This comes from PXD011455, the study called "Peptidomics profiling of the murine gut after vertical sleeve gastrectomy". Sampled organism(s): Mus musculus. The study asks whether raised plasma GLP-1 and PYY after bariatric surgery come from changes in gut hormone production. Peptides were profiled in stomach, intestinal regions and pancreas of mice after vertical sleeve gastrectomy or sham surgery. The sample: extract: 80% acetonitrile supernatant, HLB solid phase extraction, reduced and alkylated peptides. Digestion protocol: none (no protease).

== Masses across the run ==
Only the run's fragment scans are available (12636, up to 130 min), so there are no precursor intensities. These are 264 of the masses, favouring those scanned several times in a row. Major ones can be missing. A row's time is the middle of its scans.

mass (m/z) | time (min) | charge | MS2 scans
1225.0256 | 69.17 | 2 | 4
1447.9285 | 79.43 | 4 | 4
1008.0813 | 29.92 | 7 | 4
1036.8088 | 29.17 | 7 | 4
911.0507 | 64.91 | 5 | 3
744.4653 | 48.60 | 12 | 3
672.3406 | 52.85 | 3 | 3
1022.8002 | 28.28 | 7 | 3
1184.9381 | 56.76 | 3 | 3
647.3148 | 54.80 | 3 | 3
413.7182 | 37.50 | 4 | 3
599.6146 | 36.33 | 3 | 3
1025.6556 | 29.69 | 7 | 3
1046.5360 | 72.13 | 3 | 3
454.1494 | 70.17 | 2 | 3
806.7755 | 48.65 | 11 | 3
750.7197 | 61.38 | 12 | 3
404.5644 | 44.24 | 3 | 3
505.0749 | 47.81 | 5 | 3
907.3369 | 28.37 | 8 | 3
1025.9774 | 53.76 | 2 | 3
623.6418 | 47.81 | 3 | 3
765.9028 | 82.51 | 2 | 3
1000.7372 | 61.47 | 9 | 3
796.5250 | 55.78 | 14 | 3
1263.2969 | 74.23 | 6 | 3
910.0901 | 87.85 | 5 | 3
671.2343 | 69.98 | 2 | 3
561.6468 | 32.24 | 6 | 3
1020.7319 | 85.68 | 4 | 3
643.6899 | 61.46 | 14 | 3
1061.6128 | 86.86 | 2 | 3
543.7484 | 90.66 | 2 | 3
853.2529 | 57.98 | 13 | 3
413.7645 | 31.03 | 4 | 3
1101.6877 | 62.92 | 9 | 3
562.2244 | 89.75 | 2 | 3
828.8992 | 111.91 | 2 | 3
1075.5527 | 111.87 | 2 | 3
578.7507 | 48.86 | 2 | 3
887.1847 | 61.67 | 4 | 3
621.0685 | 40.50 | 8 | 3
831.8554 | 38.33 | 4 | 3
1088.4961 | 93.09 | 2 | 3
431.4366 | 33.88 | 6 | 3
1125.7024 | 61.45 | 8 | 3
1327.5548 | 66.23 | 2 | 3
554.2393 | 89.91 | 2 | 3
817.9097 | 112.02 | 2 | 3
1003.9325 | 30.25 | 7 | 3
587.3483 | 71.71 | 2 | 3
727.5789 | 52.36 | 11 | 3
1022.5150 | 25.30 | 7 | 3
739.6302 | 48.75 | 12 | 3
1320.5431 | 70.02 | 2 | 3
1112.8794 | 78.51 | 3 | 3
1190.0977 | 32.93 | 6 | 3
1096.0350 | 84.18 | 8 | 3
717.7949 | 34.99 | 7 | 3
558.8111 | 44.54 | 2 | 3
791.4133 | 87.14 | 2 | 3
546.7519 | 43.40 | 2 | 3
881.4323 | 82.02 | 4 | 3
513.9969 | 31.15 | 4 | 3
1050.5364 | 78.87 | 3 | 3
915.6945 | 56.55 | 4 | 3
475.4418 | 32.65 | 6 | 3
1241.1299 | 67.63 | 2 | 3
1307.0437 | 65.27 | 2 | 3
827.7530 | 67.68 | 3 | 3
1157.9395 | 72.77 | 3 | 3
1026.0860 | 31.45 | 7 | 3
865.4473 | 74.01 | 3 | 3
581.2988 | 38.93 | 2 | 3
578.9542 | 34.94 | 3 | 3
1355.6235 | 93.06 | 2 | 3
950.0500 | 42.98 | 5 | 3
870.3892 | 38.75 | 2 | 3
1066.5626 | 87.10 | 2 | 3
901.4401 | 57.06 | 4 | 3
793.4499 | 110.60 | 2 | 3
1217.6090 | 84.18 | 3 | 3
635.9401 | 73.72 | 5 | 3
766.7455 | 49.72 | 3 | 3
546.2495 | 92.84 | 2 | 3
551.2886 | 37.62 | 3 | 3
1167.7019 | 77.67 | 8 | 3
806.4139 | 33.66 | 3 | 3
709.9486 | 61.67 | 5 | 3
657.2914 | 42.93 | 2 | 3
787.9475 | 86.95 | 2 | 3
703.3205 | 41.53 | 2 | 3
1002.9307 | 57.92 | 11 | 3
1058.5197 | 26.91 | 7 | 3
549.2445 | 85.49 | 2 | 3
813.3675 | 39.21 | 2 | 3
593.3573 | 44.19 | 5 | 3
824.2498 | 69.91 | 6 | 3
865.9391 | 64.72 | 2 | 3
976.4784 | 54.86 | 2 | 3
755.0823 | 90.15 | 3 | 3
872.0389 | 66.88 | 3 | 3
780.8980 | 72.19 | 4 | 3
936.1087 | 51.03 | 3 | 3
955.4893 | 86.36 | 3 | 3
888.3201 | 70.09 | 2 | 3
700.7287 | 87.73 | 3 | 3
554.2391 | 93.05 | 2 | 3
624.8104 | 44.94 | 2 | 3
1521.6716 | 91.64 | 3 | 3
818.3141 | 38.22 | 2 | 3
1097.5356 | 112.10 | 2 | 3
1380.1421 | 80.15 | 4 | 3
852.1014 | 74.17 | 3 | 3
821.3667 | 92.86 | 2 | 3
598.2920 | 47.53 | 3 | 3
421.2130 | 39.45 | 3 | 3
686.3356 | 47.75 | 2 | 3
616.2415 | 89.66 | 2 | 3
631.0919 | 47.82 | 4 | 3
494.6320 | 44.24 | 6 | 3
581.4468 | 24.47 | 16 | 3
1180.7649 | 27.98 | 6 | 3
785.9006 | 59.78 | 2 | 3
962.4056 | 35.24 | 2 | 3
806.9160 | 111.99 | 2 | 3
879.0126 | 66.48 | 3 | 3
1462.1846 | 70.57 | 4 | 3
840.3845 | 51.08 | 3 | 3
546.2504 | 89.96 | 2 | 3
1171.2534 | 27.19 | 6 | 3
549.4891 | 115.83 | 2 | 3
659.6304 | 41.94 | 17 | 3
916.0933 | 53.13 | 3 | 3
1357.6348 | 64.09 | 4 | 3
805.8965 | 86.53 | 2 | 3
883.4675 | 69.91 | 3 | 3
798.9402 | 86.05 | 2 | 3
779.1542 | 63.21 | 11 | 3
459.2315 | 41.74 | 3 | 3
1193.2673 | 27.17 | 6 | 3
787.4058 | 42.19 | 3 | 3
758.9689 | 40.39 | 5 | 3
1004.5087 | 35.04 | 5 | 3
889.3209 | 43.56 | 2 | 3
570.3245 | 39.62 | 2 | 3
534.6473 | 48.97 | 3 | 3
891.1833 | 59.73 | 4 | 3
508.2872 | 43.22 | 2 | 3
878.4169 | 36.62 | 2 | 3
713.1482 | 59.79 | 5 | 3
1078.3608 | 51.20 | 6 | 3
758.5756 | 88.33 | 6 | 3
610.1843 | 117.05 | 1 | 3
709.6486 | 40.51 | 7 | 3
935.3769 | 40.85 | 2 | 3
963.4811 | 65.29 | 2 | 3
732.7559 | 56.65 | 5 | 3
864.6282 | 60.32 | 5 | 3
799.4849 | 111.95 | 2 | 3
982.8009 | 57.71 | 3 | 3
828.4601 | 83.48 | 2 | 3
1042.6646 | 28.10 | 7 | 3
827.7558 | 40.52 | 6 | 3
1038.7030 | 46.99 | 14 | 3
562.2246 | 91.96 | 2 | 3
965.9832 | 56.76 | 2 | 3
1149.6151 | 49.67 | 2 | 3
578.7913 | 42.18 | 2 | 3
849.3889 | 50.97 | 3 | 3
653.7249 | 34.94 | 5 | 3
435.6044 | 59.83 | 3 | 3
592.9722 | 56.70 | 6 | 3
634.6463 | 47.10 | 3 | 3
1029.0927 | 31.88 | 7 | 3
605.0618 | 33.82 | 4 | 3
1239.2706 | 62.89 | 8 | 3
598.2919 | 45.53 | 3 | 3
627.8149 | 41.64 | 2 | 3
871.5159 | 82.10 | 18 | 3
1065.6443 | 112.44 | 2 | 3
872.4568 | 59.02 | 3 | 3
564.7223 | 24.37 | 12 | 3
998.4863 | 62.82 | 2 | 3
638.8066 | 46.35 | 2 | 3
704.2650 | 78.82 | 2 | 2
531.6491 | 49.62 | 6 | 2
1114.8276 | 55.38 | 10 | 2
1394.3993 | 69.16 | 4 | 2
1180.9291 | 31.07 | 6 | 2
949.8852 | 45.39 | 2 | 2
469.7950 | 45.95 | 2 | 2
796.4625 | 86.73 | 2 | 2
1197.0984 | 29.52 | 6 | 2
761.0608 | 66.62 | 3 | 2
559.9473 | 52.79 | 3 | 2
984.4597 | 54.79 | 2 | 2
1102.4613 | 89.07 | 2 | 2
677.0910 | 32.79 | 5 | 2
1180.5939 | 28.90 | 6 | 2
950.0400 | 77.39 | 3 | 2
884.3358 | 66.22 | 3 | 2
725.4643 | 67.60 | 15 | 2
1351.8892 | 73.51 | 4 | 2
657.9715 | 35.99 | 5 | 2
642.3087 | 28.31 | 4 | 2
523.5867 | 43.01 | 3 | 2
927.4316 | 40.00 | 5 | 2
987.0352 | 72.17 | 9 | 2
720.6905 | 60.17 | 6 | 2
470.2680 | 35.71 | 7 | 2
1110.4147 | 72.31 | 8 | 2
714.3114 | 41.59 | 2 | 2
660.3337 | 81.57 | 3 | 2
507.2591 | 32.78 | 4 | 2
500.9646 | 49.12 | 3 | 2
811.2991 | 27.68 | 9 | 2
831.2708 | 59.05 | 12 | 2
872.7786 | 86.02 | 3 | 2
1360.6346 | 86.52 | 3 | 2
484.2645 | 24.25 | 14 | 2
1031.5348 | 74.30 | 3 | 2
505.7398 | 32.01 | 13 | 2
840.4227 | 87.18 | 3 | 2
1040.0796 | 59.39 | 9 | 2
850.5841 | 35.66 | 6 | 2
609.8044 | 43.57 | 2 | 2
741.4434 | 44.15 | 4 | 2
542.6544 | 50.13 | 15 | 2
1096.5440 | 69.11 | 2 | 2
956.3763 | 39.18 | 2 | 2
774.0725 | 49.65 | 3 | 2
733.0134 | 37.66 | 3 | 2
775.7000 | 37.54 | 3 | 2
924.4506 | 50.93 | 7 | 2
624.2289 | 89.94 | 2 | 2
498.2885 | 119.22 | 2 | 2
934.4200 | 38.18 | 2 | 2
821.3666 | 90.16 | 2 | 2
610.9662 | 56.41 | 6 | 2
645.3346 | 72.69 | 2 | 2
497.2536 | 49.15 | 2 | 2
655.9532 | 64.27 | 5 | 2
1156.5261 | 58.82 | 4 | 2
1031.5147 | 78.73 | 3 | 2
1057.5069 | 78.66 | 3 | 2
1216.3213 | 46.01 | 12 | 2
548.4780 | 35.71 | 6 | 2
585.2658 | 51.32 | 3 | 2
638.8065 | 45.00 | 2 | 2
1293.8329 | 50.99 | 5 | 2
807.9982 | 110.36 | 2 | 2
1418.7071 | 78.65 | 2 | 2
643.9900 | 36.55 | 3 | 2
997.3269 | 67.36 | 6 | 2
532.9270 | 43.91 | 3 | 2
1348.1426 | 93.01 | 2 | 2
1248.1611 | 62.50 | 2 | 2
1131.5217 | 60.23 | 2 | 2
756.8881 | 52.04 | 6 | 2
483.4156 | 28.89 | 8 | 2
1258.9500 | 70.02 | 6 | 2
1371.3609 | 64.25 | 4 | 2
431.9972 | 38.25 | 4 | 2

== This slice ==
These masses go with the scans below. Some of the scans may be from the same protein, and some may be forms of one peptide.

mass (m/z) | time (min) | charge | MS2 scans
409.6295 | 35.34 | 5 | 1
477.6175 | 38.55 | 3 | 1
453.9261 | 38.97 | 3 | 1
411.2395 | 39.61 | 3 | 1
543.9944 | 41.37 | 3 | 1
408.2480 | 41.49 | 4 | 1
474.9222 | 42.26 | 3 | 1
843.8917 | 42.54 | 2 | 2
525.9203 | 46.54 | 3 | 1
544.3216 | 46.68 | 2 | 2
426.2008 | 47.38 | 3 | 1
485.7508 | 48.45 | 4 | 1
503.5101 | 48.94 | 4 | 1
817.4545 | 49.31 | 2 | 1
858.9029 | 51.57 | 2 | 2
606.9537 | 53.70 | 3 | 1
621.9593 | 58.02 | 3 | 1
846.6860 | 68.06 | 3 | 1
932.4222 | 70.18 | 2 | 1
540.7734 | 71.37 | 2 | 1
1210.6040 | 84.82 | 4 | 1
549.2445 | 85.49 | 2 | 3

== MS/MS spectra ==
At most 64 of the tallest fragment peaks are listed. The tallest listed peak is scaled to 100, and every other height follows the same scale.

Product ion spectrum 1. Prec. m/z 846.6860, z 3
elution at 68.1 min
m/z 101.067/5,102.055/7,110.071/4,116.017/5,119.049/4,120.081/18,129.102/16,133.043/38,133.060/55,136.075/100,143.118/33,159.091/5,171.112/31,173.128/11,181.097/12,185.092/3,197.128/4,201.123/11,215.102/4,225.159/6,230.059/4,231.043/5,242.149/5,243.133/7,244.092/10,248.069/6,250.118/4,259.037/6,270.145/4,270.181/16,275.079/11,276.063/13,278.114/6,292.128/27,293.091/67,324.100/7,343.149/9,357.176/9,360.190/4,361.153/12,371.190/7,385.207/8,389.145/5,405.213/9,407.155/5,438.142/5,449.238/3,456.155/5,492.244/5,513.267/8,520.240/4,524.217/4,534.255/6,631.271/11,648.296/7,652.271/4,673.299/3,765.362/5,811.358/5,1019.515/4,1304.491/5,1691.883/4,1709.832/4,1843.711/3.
Top hit: unidentified

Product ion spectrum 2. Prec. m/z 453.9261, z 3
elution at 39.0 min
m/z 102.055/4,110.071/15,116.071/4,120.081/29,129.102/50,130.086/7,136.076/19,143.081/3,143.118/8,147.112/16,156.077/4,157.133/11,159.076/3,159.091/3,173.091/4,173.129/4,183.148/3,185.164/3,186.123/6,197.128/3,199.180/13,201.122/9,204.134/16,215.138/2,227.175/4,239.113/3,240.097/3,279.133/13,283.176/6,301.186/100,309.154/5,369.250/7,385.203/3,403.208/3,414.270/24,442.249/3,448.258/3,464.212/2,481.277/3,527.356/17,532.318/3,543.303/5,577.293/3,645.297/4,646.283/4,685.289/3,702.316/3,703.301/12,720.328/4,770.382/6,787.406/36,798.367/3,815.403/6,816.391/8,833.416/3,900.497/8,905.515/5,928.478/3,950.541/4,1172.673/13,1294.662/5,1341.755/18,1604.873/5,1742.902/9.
Top hit: QQKYDGIILPGK
Estimated confidence: high, 99%
Protein: Large ribosomal subunit protein uL5 (Rpl11, Q9CXW4)
Fragment annotation:
301.19,y3
129.10,y1-18
414.27,y4
136.08,Y immonium
527.36,y5
147.11,y1
204.13,y2
199.18,int. II-28
703.30,b6-17
816.39,b7-17
130.09,y1-17
815.40,b7-18
186.12,y2-18
283.18,y3-18
227.18,int. II
645.30,b5-18
720.33,b6
646.28,b5-17
702.32,b6-18
239.11,b2-18
240.10,b2-17
928.48,b8-18
833.42,b7
464.21,int. KYDG

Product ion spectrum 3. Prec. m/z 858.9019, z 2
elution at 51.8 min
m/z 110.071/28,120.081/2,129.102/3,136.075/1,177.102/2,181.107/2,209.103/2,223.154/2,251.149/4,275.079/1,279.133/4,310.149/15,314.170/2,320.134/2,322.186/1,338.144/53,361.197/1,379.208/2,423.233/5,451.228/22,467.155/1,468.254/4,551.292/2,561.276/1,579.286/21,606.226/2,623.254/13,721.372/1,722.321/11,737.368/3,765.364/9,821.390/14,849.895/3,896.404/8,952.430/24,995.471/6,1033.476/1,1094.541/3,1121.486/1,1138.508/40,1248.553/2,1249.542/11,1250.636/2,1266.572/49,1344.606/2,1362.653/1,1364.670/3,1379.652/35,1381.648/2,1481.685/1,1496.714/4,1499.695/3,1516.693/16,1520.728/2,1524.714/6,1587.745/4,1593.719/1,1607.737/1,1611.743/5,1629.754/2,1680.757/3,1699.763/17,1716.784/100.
Top hit: (ac)-SAHLQWMVVRNC(cam)SS
Estimated confidence: high, 99%
Protein: Large ribosomal subunit protein eL28 (Rpl28, P41105)
Fragment annotation:
1716.78,precursor
338.14,b3
1266.57,y10
1138.51,y9
1379.65,y11
110.07,H immonium
952.43,y8
451.23,b4
579.29,b5
310.15,a3
821.39,y7
623.25,y5
722.32,y6
1249.54,y10-17
765.36,b6
896.40,b7
995.47,b8
1524.71,b12
1611.74,b13
423.23,a4
251.15,int. HL
1587.75,y13
1496.71,a12
849.90,precursor-18^2
737.37,a6
1094.54,b9
223.15,int. HL-28
1250.64,b10
1248.55,y10-18
551.29,a5
209.10,int. AH
320.13,b3-18
606.23,y5-17
379.21,int. HLQ
181.11,int. AH-28
322.19,int. AHL
275.08,int. NC(cam)
1121.49,y9-17
467.16,y4
561.28,b5-18

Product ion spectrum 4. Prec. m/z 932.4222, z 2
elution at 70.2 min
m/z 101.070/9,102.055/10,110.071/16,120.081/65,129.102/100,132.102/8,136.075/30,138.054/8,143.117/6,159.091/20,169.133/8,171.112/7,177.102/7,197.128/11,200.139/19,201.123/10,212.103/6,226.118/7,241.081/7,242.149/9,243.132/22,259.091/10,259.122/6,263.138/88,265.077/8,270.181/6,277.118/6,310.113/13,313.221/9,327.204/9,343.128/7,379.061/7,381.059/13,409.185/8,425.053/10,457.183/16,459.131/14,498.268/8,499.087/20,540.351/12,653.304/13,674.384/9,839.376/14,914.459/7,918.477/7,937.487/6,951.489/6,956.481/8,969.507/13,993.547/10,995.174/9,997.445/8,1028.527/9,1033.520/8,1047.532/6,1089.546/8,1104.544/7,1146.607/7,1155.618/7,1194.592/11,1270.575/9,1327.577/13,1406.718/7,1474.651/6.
Top hit: GDHFPVWGTC(cam)LGFEEL
Estimated confidence: high, 99%
Protein: Gamma-glutamyl hydrolase (Ggh, Q9Z0L8)
Fragment annotation:
120.08,F immonium
243.13,y2-18
159.09,W immonium
110.07,H immonium
457.18,b4
839.38,b7
1327.58,b12
653.30,b6
310.11,b3
102.06,E immonium
1270.58,b11
132.10,y1
997.45,b9
1474.65,b13

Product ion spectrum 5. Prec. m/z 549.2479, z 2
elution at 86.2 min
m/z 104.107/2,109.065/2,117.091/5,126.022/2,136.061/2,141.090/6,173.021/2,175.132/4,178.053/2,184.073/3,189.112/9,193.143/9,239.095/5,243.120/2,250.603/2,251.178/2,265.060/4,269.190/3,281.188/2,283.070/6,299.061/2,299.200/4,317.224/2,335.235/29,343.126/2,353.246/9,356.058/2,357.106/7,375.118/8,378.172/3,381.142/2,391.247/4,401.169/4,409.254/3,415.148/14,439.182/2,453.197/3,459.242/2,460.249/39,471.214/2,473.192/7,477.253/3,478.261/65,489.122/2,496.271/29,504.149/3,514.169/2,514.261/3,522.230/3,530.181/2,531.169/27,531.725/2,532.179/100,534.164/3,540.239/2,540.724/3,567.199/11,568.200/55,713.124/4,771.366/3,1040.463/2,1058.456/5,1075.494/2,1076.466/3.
Top hit: unidentified

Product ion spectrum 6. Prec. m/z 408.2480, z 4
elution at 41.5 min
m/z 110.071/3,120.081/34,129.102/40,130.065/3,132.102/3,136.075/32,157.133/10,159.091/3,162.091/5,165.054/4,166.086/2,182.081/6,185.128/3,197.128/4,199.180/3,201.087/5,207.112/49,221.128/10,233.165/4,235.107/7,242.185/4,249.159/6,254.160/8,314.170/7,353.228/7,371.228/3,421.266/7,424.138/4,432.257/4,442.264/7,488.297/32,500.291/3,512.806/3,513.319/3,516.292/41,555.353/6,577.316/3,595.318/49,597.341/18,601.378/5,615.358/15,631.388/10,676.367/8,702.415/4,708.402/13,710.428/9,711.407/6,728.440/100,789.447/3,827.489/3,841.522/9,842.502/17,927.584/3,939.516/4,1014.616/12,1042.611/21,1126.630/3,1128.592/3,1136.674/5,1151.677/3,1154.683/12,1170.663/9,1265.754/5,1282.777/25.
Top hit: SFIKEAILPSRQKI
Estimated confidence: high, 99%
Protein: Protein TEX261 (Tex261, Q62302)
Fragment annotation:
728.44,y6
207.11,a2
120.08,F immonium
1282.78,y11
597.34,int. PSRQK
1154.68,y10
157.13,int. AI-28
631.39,y5
841.52,y7
710.43,y6-18
676.37,b6
235.11,b2
442.26,int. IKEA
314.17,int. EAI
421.27,y7^2
711.41,y6-17
1136.67,y10-18
1265.75,y11-17
201.09,int. EA
242.19,y2-18
185.13,int. AI
513.32,y9^2
789.45,b7
371.23,y3-17
500.29,b9^2
132.10,y1

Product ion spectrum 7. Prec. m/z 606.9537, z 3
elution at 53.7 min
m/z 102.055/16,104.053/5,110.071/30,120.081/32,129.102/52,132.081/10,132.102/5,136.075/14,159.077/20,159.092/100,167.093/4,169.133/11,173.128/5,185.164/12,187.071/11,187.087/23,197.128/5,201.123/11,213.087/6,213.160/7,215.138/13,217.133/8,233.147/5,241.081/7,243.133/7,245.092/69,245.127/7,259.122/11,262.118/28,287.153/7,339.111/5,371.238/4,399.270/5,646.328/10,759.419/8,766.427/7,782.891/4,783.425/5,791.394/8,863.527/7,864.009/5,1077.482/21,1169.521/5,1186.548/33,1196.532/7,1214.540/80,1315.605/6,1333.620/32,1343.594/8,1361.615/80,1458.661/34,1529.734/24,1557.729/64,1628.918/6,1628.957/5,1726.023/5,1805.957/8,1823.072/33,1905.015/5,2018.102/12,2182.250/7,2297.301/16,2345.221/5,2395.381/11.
Top hit: KALESFDNGDHFPVWG
Estimated confidence: fairly high, 90%
Protein: Gamma-glutamyl hydrolase (Ggh, Q9Z0L8)
Fragment annotation:
159.09,W immonium
1361.62,b12
1214.54,b11
1557.73,b14
1458.66,b13
1186.55,a11
120.08,F immonium
1333.62,a12
110.07,H immonium
262.12,y2
1529.73,a14
1077.48,b10
102.06,E immonium
215.14,int. LE-28
169.13,int. PV-28
1343.59,b12-18
217.13,int. FP-28
791.39,b7
245.13,int. FP
1196.53,b11-18
243.13,int. LE
197.13,int. PV

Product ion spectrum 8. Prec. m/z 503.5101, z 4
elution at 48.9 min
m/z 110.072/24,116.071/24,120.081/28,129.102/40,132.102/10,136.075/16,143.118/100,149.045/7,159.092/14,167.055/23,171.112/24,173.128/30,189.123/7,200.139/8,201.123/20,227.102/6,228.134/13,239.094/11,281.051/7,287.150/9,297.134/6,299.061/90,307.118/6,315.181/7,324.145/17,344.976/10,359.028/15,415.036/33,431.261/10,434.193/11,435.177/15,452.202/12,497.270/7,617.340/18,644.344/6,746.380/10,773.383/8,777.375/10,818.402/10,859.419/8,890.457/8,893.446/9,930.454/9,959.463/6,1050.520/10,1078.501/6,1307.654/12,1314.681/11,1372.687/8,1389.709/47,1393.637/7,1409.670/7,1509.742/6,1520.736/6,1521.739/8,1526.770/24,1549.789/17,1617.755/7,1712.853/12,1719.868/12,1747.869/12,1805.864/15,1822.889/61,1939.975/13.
Top hit: AVQWHPEKAAFEWKNLG
Estimated confidence: high, 99%
Protein: Gamma-glutamyl hydrolase (Ggh, Q9Z0L8)
Fragment annotation:
143.12,a2
1822.89,b15
1389.71,y12
120.08,F immonium
1526.77,y13
171.11,b2
110.07,H immonium
617.34,y5
324.15,int. WH
1805.86,b15-17
159.09,W immonium
228.13,int. VQ
1939.98,y16
452.20,int. QWH
1712.85,y14
746.38,y6
431.26,y4
893.45,y7
200.14,int. KA
1372.69,y12-17
189.12,y2
315.18,int. WK
497.27,int. PEKAA
1509.74,y13-17
227.10,int. PE
959.46,b8-17

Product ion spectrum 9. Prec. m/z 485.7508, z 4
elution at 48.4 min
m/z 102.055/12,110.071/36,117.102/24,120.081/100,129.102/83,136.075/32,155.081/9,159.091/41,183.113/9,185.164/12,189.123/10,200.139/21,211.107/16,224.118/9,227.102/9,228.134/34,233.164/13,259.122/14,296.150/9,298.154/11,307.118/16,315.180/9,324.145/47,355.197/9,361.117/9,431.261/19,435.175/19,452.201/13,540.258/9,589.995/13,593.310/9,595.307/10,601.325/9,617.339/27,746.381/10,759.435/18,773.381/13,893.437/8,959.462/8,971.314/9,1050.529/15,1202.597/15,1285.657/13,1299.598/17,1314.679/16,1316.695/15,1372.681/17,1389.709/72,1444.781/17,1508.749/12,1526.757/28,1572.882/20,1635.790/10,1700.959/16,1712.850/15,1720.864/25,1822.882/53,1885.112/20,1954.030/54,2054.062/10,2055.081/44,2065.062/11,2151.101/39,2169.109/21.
Against scan 8, the neutral mass is about 71.04 Da lighter. Shared peaks include that scan's y2, y4, y5, y6, y12 and y14.
Top hit: VQWHPEKAAFEWKNLG
Estimated confidence: high, 99%
Protein: Gamma-glutamyl hydrolase (Ggh, Q9Z0L8)
Fragment annotation:
120.08,F immonium
1389.71,y12
1822.88,y15-18
159.09,W immonium
110.07,H immonium
228.13,b2
617.34,y5
200.14,a2
431.26,y4
1372.68,y12-17
211.11,b2-17
1712.85,y14
452.20,int. QWH
102.06,E immonium
1508.75,y13-18
189.12,y2
746.38,y6
355.20,int. PEK
959.46,b8-17

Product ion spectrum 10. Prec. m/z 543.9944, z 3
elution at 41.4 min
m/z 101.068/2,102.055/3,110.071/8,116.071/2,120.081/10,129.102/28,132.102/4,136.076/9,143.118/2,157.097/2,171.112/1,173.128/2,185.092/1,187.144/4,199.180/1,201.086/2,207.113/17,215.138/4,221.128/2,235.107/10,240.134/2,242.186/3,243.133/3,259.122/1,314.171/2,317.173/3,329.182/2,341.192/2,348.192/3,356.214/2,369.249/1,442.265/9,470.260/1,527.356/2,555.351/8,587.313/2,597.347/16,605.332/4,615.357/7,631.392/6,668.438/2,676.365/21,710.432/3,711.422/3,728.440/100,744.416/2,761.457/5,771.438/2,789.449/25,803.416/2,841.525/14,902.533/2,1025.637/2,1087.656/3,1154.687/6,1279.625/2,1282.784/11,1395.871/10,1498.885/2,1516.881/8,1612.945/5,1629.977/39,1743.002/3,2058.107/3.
The same neutral mass as scan 6, in a different charge state and at about the same time. Recurring here: scan 6's b6, b7, y1, y5, y6, y7, y10 and y11.
Top hit: SFIKEAILPSRQKI
Estimated confidence: high, 99%
Protein: Protein TEX261 (Tex261, Q62302)
Fragment annotation:
728.44,y6
1629.98,precursor
789.45,b7
676.37,b6
207.11,a2
597.35,int. PSRQK
841.53,y7
1282.78,y11
235.11,b2
120.08,F immonium
1395.87,y12
442.27,int. IKEA
1154.69,y10
631.39,y5
761.46,a7
132.10,y1
605.33,b5
102.06,E immonium
711.42,y6-17
710.43,y6-18
242.19,y2-18
348.19,b3
1498.89,b13
314.17,int. EAI
201.09,int. EA
1025.64,y9
341.19,int. PSR
157.10,int. PS-28
902.53,b8
329.18,int. KEA
771.44,b7-18
356.21,y6-17^2
587.31,b5-18
185.09,int. PS

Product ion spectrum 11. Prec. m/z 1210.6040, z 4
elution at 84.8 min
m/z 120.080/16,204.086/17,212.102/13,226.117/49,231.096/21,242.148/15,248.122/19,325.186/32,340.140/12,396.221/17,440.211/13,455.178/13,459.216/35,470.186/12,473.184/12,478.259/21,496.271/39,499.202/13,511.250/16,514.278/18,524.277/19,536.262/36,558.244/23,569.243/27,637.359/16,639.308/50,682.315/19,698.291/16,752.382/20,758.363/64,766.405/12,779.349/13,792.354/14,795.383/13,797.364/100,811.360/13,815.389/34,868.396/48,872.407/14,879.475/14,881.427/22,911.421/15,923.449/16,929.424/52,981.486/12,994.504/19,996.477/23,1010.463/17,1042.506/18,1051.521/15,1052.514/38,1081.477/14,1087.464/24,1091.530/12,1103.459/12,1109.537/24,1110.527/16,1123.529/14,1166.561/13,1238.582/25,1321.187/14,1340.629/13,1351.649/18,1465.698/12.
Top hit: unknown

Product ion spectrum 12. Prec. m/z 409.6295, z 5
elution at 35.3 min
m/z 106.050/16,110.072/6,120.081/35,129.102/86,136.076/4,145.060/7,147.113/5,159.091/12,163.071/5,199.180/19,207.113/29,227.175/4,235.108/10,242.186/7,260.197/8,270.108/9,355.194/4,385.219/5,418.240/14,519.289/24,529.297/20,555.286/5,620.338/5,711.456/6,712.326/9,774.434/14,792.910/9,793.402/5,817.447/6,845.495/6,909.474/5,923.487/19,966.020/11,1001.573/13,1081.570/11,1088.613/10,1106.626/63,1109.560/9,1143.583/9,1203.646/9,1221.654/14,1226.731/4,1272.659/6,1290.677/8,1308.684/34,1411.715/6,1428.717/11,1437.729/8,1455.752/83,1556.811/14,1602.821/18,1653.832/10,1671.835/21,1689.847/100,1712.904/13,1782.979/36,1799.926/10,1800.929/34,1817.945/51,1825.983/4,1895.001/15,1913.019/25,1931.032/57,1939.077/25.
Top hit: LLKSFFSDKRTTTTRVGS
Estimated confidence: high, 99%
Protein: Transmembrane emp24 domain-containing protein 7 (Tmed7, D3YZZ5)
Fragment annotation:
1689.85,y15
1455.75,y13
1106.63,y10
1931.03,y17
1817.95,y16
1782.98,b15
120.08,F immonium
1800.93,y16-17
1308.68,y12
207.11,int. SF-28
1913.02,y17-18
1939.08,b17
519.29,y5
1671.84,y15-18
199.18,a2
1602.82,y14
106.05,y1
418.24,y4
1221.65,y11
966.02,y17^2
1799.93,y16-18
235.11,int. SF
1088.61,y10-18
792.91,y14-18^2
1203.65,y11-18
1290.68,y12-18
145.06,y2-18
242.19,int. LK
793.40,y14-17^2
163.07,y2
909.47,y16^2
620.34,y6
227.18,b2

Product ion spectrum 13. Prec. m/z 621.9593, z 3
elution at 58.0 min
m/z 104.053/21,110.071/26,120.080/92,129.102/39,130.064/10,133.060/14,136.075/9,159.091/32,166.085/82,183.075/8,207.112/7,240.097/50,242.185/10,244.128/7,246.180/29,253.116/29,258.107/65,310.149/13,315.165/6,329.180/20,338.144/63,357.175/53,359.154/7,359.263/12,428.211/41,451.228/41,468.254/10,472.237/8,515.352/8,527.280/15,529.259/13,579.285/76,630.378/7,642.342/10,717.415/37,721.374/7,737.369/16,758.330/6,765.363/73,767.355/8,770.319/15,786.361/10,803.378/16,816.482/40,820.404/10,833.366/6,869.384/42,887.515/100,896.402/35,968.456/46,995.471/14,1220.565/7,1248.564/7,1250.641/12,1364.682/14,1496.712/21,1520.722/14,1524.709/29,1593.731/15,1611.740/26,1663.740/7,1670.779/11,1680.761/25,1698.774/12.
Against scan 3, this peptide measures about 147.07 Da heavier. Shared peaks include that scan's b4, b5, b6, b7, b8, b10, b12 and b13. Moved by the same mass: scan 3's y5 to 770.32 (y6 here), y6 to 869.38 (y7 here), y7 to 968.46 (y8 here).
Top hit: (ac)-SAHLQWMVVRNC(cam)SSF
Estimated confidence: high, 99%
Protein: Large ribosomal subunit protein eL28 (Rpl28, P41105)
Fragment annotation:
120.08,F immonium
166.09,y1
579.29,b5
765.36,b6
338.14,b3
968.46,y8
869.38,y7
451.23,b4
896.40,b7
159.09,W immonium
1524.71,b12
253.12,y2
110.07,H immonium
1611.74,b13
1680.76,b14-18
104.05,M immonium
1496.71,a12
737.37,a6
1593.73,b13-18
770.32,y6
1364.68,b11
995.47,b8
310.15,a3
1250.64,b10
1698.77,b14
1670.78,a14
183.08,b2-18

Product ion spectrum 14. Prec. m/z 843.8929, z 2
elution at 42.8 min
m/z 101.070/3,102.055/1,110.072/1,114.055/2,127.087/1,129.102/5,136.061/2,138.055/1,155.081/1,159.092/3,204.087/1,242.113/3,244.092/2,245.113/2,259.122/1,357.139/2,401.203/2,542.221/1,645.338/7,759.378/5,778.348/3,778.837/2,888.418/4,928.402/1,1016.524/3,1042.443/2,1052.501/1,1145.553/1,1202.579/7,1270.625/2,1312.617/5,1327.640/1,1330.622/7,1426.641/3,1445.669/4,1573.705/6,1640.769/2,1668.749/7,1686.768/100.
Top hit: (ac)-AQDQGEKENPMREL
Estimated confidence: high, 99%
Protein: Large ribosomal subunit protein uL5 (Rpl11, Q9CXW4)
Fragment annotation:
1686.77,precursor
1202.58,y10
1330.62,y11
645.34,y5
1573.71,y13
759.38,y6
1312.62,y11-18
888.42,y7
1445.67,y12
778.35,b13^2
1016.52,y8
1426.64,b12
242.11,b2
101.07,Q immonium
357.14,b3
114.06,b1
1042.44,b9
928.40,b8
542.22,b5
102.06,E immonium
1145.55,y9

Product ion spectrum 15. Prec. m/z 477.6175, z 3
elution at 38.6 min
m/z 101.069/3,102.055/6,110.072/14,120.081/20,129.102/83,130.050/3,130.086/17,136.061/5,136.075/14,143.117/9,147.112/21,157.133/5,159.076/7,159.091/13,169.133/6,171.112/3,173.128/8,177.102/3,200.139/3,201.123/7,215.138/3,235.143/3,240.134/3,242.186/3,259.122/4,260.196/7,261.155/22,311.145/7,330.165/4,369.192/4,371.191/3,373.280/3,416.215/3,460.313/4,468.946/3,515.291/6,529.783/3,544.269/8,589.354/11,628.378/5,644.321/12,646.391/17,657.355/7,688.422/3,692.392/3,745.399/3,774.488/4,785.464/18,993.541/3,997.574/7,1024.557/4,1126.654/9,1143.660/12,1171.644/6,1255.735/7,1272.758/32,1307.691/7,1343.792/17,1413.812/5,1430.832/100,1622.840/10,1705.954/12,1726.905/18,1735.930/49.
Top hit: SAKEQIKWSLLK
Estimated confidence: high, 99%
Protein: Coatomer subunit zeta-2 (Copz2, Q9JHH9)
Fragment annotation:
1430.83,precursor
129.10,y1-18
1272.76,y10
147.11,y1
646.39,y5
130.09,y1-17
1343.79,y11
159.09,W immonium
1126.65,y9-18
544.27,b5
657.36,b6
159.08,b2
260.20,y2
1255.74,y10-17
102.06,E immonium
1171.64,b10
628.38,y5-18
774.49,y6
460.31,y4
242.19,y2-18
373.28,y3
416.22,b4
529.78,b9^2
101.07,Q immonium
371.19,int. EQI

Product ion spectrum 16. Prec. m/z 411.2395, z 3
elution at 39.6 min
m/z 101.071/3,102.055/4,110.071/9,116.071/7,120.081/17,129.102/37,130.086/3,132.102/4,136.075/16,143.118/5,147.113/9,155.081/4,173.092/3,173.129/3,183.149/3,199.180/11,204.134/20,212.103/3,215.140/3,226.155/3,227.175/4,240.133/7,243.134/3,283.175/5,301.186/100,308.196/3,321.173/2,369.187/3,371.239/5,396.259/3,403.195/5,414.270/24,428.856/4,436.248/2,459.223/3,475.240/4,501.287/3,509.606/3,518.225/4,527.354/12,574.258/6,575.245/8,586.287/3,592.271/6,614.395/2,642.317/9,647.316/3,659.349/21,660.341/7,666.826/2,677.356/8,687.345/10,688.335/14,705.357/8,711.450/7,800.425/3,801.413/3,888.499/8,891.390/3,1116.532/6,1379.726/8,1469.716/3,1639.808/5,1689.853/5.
Against scan 2, the neutral mass is about 128.06 Da lighter. Recurring here: scan 2's y1, y2, y3, y4 and y5. Shifted by that mass: scan 2's b6 to 592.27 (b5 here), b7 to 705.36 (b6 here).
Top hit: QKYDGIILPGK
Estimated confidence: high, 99%
Protein: Large ribosomal subunit protein uL5 (Rpl11, Q9CXW4)
Fragment annotation:
301.19,y3
129.10,y1-18
414.27,y4
204.13,y2
120.08,b2-18^2
136.08,Y immonium
688.34,b6-17
527.35,y5
199.18,int. II-28
687.35,b6-18
147.11,y1
575.25,b5-17
705.36,b6
677.36,a6
240.13,b2-17
592.27,b5
574.26,b5-18
403.20,b3-17
283.18,y3-18
227.18,int. II
155.08,int. PG
518.23,b4-17
130.09,y1-17
801.41,b7-17
800.43,b7-18
396.26,y4-18
101.07,a1

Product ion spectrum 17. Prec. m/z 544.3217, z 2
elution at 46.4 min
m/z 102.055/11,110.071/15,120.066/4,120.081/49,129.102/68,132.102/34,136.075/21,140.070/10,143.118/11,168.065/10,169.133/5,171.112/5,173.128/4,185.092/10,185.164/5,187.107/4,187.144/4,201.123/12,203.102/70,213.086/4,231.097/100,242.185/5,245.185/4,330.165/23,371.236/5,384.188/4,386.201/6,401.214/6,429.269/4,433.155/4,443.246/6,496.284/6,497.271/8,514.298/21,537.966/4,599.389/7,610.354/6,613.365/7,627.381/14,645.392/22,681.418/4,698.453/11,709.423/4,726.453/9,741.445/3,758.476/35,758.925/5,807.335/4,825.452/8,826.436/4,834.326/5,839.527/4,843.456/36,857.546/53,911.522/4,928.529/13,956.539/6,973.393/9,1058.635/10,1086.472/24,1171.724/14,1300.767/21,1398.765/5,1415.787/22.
Top hit: TEVLKTNGLL
Estimated confidence: fairly high, 95%
Protein: Large ribosomal subunit protein uL13 (Rpl13a, P19253)
Fragment annotation:
231.10,b2
203.10,a2
857.55,y8
843.46,b8
758.48,y7
132.10,y1
330.17,b3
645.39,y6
627.38,y6-18
102.06,E immonium
143.12,int. GL-28
825.45,b8-18
401.21,int. KTNG
386.20,int. TNGL
443.25,b4
956.54,b9
171.11,int. GL
242.19,int. LK
839.53,y8-18
826.44,b8-17
213.09,b2-18
245.19,y2
741.45,y7-17

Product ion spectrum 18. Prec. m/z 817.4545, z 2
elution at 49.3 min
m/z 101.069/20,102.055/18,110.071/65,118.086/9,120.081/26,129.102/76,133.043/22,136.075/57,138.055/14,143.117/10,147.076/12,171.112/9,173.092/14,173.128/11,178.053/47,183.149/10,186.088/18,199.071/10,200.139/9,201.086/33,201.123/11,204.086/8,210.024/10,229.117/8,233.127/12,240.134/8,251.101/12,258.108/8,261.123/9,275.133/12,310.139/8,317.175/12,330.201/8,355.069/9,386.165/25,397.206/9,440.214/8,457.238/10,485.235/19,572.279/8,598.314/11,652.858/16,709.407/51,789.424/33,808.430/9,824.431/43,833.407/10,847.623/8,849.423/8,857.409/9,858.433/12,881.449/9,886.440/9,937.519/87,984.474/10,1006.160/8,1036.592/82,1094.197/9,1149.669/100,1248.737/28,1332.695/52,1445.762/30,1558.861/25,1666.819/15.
Top hit: AEGQVLVLDGRGHLLG
Estimated confidence: high, 99%
Protein: Large ribosomal subunit protein uL13 (Rpl13a, P19253)
Fragment annotation:
1149.67,y11
937.52,y9
1036.59,y10
110.07,H immonium
1332.70,b13
709.41,y7
824.43,y8
201.09,b2
1248.74,y12
1558.86,b15
386.17,b4
101.07,Q immonium
485.24,b5
186.09,int. GQ
102.06,E immonium
173.09,a2
201.12,int. LD-28
598.31,b6
457.24,a5
171.11,y2-18
258.11,b3
229.12,int. LD

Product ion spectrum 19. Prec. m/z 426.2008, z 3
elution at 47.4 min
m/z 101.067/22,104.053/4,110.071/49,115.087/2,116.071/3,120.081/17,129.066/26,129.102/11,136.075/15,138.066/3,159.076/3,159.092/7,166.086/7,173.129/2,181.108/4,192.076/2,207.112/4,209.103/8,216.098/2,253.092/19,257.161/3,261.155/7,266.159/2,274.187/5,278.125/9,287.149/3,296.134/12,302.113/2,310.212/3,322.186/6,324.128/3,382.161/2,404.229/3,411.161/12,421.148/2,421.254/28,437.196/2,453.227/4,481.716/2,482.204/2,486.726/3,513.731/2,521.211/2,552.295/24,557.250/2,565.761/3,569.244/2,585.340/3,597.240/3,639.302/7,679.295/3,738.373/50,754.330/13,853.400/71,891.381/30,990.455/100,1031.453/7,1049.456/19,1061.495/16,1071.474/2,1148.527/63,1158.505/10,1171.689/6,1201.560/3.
Top hit: GASAHDWMFRV
Estimated confidence: high, 99%
Protein: Branched-chain-amino-acid aminotransferase, mitochondrial (Bcat2, O35855)
Fragment annotation:
990.46,y7
853.40,y6
1148.53,y9
738.37,y5
110.07,H immonium
421.25,y3
129.07,b2
552.30,y4
253.09,int. HD
120.08,F immonium
1061.50,y8
296.13,int. SAH
411.16,int. SAHD
278.13,int. SAH-18
209.10,int. AH
159.09,W immonium
274.19,y2
181.11,int. AH-28
104.05,M immonium
257.16,y2-17
159.08,int. AS
1201.56,y10-18
324.13,int. AHD
486.73,y7-18^2
565.76,y9-18^2
404.23,y3-17
521.21,b6-18
302.11,int. DW
216.10,b3

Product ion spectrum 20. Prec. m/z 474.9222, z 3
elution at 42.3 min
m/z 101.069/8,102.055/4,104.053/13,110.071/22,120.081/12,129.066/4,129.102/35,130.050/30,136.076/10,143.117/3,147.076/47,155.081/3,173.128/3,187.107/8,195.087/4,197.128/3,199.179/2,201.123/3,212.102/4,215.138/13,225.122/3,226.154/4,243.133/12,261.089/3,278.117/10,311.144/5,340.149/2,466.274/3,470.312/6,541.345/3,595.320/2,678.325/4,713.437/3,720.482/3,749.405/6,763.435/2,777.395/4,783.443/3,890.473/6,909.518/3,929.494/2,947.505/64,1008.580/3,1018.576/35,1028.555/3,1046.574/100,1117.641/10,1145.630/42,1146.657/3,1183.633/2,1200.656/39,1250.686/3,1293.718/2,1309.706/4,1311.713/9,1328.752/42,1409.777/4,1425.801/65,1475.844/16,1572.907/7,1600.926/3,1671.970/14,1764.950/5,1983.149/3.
Top hit: HGSERPIIGVVMQ
Estimated confidence: high, 99%
Protein: Gamma-glutamyl hydrolase (Ggh, Q9Z0L8)
Fragment annotation:
1046.57,b10
947.51,b9
147.08,y1
1145.63,b11
1018.58,a10
130.05,y1-17
110.07,H immonium
104.05,M immonium
1117.64,a11
278.12,y2
101.07,Q immonium
749.41,a7
890.47,b8
129.07,y1-18
777.40,b7
102.06,E immonium
195.09,b2
261.09,y2-17
1028.56,b10-18
929.49,b9-18

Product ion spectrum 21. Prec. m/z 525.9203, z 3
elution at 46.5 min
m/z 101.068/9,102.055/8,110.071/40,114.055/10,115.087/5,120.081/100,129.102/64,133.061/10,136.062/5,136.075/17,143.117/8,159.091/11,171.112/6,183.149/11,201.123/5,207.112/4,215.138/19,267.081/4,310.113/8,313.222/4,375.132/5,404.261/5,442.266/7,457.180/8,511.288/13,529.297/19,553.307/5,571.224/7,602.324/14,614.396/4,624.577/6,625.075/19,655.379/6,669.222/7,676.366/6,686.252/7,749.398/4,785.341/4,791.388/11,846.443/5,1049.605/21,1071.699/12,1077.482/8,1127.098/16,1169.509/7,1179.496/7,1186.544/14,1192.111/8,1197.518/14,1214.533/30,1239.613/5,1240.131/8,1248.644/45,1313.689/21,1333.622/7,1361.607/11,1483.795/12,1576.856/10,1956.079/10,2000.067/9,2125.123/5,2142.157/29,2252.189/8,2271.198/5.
Relative to scan 7, this peptide measures about 243.10 Da lighter. Recurring here: that scan's b7, b10, b11 and b12.
Top hit: KALESFDNGDHFPV
Estimated confidence: high, 99%
Protein: Gamma-glutamyl hydrolase (Ggh, Q9Z0L8)
Fragment annotation:
120.08,F immonium
110.07,H immonium
1214.53,b11
215.14,y2
529.30,b5
1186.54,a11
1197.52,b11-17
511.29,b5-18
791.39,b7
1361.61,b12
457.18,int. GDHF
1077.48,b10
102.06,E immonium
310.11,int. GDH
442.27,b4
676.37,b6
313.22,b3

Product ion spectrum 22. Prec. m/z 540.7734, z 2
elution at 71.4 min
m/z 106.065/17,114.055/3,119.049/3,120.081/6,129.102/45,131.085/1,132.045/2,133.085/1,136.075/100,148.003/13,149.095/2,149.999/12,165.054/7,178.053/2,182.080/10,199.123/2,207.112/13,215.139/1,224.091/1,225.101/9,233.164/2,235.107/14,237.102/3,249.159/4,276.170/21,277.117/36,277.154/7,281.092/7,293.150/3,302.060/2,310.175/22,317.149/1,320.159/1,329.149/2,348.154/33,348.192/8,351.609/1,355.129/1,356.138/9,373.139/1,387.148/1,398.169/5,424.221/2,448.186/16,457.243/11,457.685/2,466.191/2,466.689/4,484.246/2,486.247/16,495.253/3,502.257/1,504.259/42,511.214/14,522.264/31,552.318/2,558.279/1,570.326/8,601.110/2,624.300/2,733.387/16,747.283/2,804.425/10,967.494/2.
Top hit: (ac)-AYAYLFKY
Estimated confidence: high, 99%
Protein: Ras-related protein Rab-2A (Rab2a, P53994)
Fragment annotation:
136.08,Y immonium
277.12,b2
348.15,b3
310.18,y2
276.17,int. FK
733.39,y5
235.11,int. YA
511.21,b4
207.11,int. YA-28
457.24,y3
804.43,y6
182.08,y1
348.19,int. AYL
570.33,y4
277.15,y4-17^2
120.08,F immonium
398.17,int. YAY
114.06,b1
293.15,y2-17
424.22,int. YLF
624.30,b5
967.49,y7
484.25,y7^2
552.32,y4-18
320.16,a3

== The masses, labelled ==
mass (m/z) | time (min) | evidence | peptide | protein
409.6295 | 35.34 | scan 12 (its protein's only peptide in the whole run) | LLKSFFSDKRTTTTRVGS | Tmed7 (rests on one peptide)
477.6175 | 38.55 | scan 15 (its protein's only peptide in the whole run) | SAKEQIKWSLLK | Copz2 (rests on one peptide)
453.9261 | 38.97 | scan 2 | QQKYDGIILPGK | Rpl11
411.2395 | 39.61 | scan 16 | QKYDGIILPGK | Rpl11
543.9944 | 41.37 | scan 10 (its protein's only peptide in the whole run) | SFIKEAILPSRQKI | Tex261 (rests on one peptide)
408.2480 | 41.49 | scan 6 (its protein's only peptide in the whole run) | SFIKEAILPSRQKI | Tex261 (rests on one peptide)
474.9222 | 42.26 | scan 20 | HGSERPIIGVVMQ | Ggh
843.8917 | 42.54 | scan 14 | (ac)-AQDQGEKENPMREL | Rpl11
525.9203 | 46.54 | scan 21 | KALESFDNGDHFPV | Ggh
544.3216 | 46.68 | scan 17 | TEVLKTNGLL | Rpl13a
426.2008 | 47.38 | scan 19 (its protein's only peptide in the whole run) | GASAHDWMFRV | Bcat2 (rests on one peptide)
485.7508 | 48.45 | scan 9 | VQWHPEKAAFEWKNLG | Ggh
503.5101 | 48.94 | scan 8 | AVQWHPEKAAFEWKNLG | Ggh
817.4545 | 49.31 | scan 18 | AEGQVLVLDGRGHLLG | Rpl13a
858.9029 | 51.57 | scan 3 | (ac)-SAHLQWMVVRNC(cam)SS | Rpl28
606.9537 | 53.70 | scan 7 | KALESFDNGDHFPVWG | Ggh
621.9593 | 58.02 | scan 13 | (ac)-SAHLQWMVVRNC(cam)SSF | Rpl28
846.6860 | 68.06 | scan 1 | unknown | -
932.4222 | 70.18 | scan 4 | GDHFPVWGTC(cam)LGFEEL | Ggh
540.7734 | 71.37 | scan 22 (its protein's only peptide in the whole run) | (ac)-AYAYLFKY | Rab2a (rests on one peptide)
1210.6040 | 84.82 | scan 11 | unknown | -
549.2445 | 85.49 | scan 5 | unknown | -

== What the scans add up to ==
- Scans 2, 14 and 16: 3 peptides of Large ribosomal subunit protein uL5 (Rpl11, Q9CXW4). These scans cover residues 2-15 and 167-178 of its 178 residues.
- Scans 3 and 13: 2 peptides of Large ribosomal subunit protein eL28 (Rpl28, P41105). These scans cover residues 2-16 of its 137 residues.
- Scans 4, 7, 8, 9, 20 and 21: 6 peptides of Gamma-glutamyl hydrolase (Ggh, Q9Z0L8). These scans cover residues 29-41, 116-139 and 239-255 of its 317 residues.
- Scans 17 and 18: 2 peptides of Large ribosomal subunit protein uL13 (Rpl13a, P19253). These scans cover residues 2-17 and 193-202 of its 203 residues.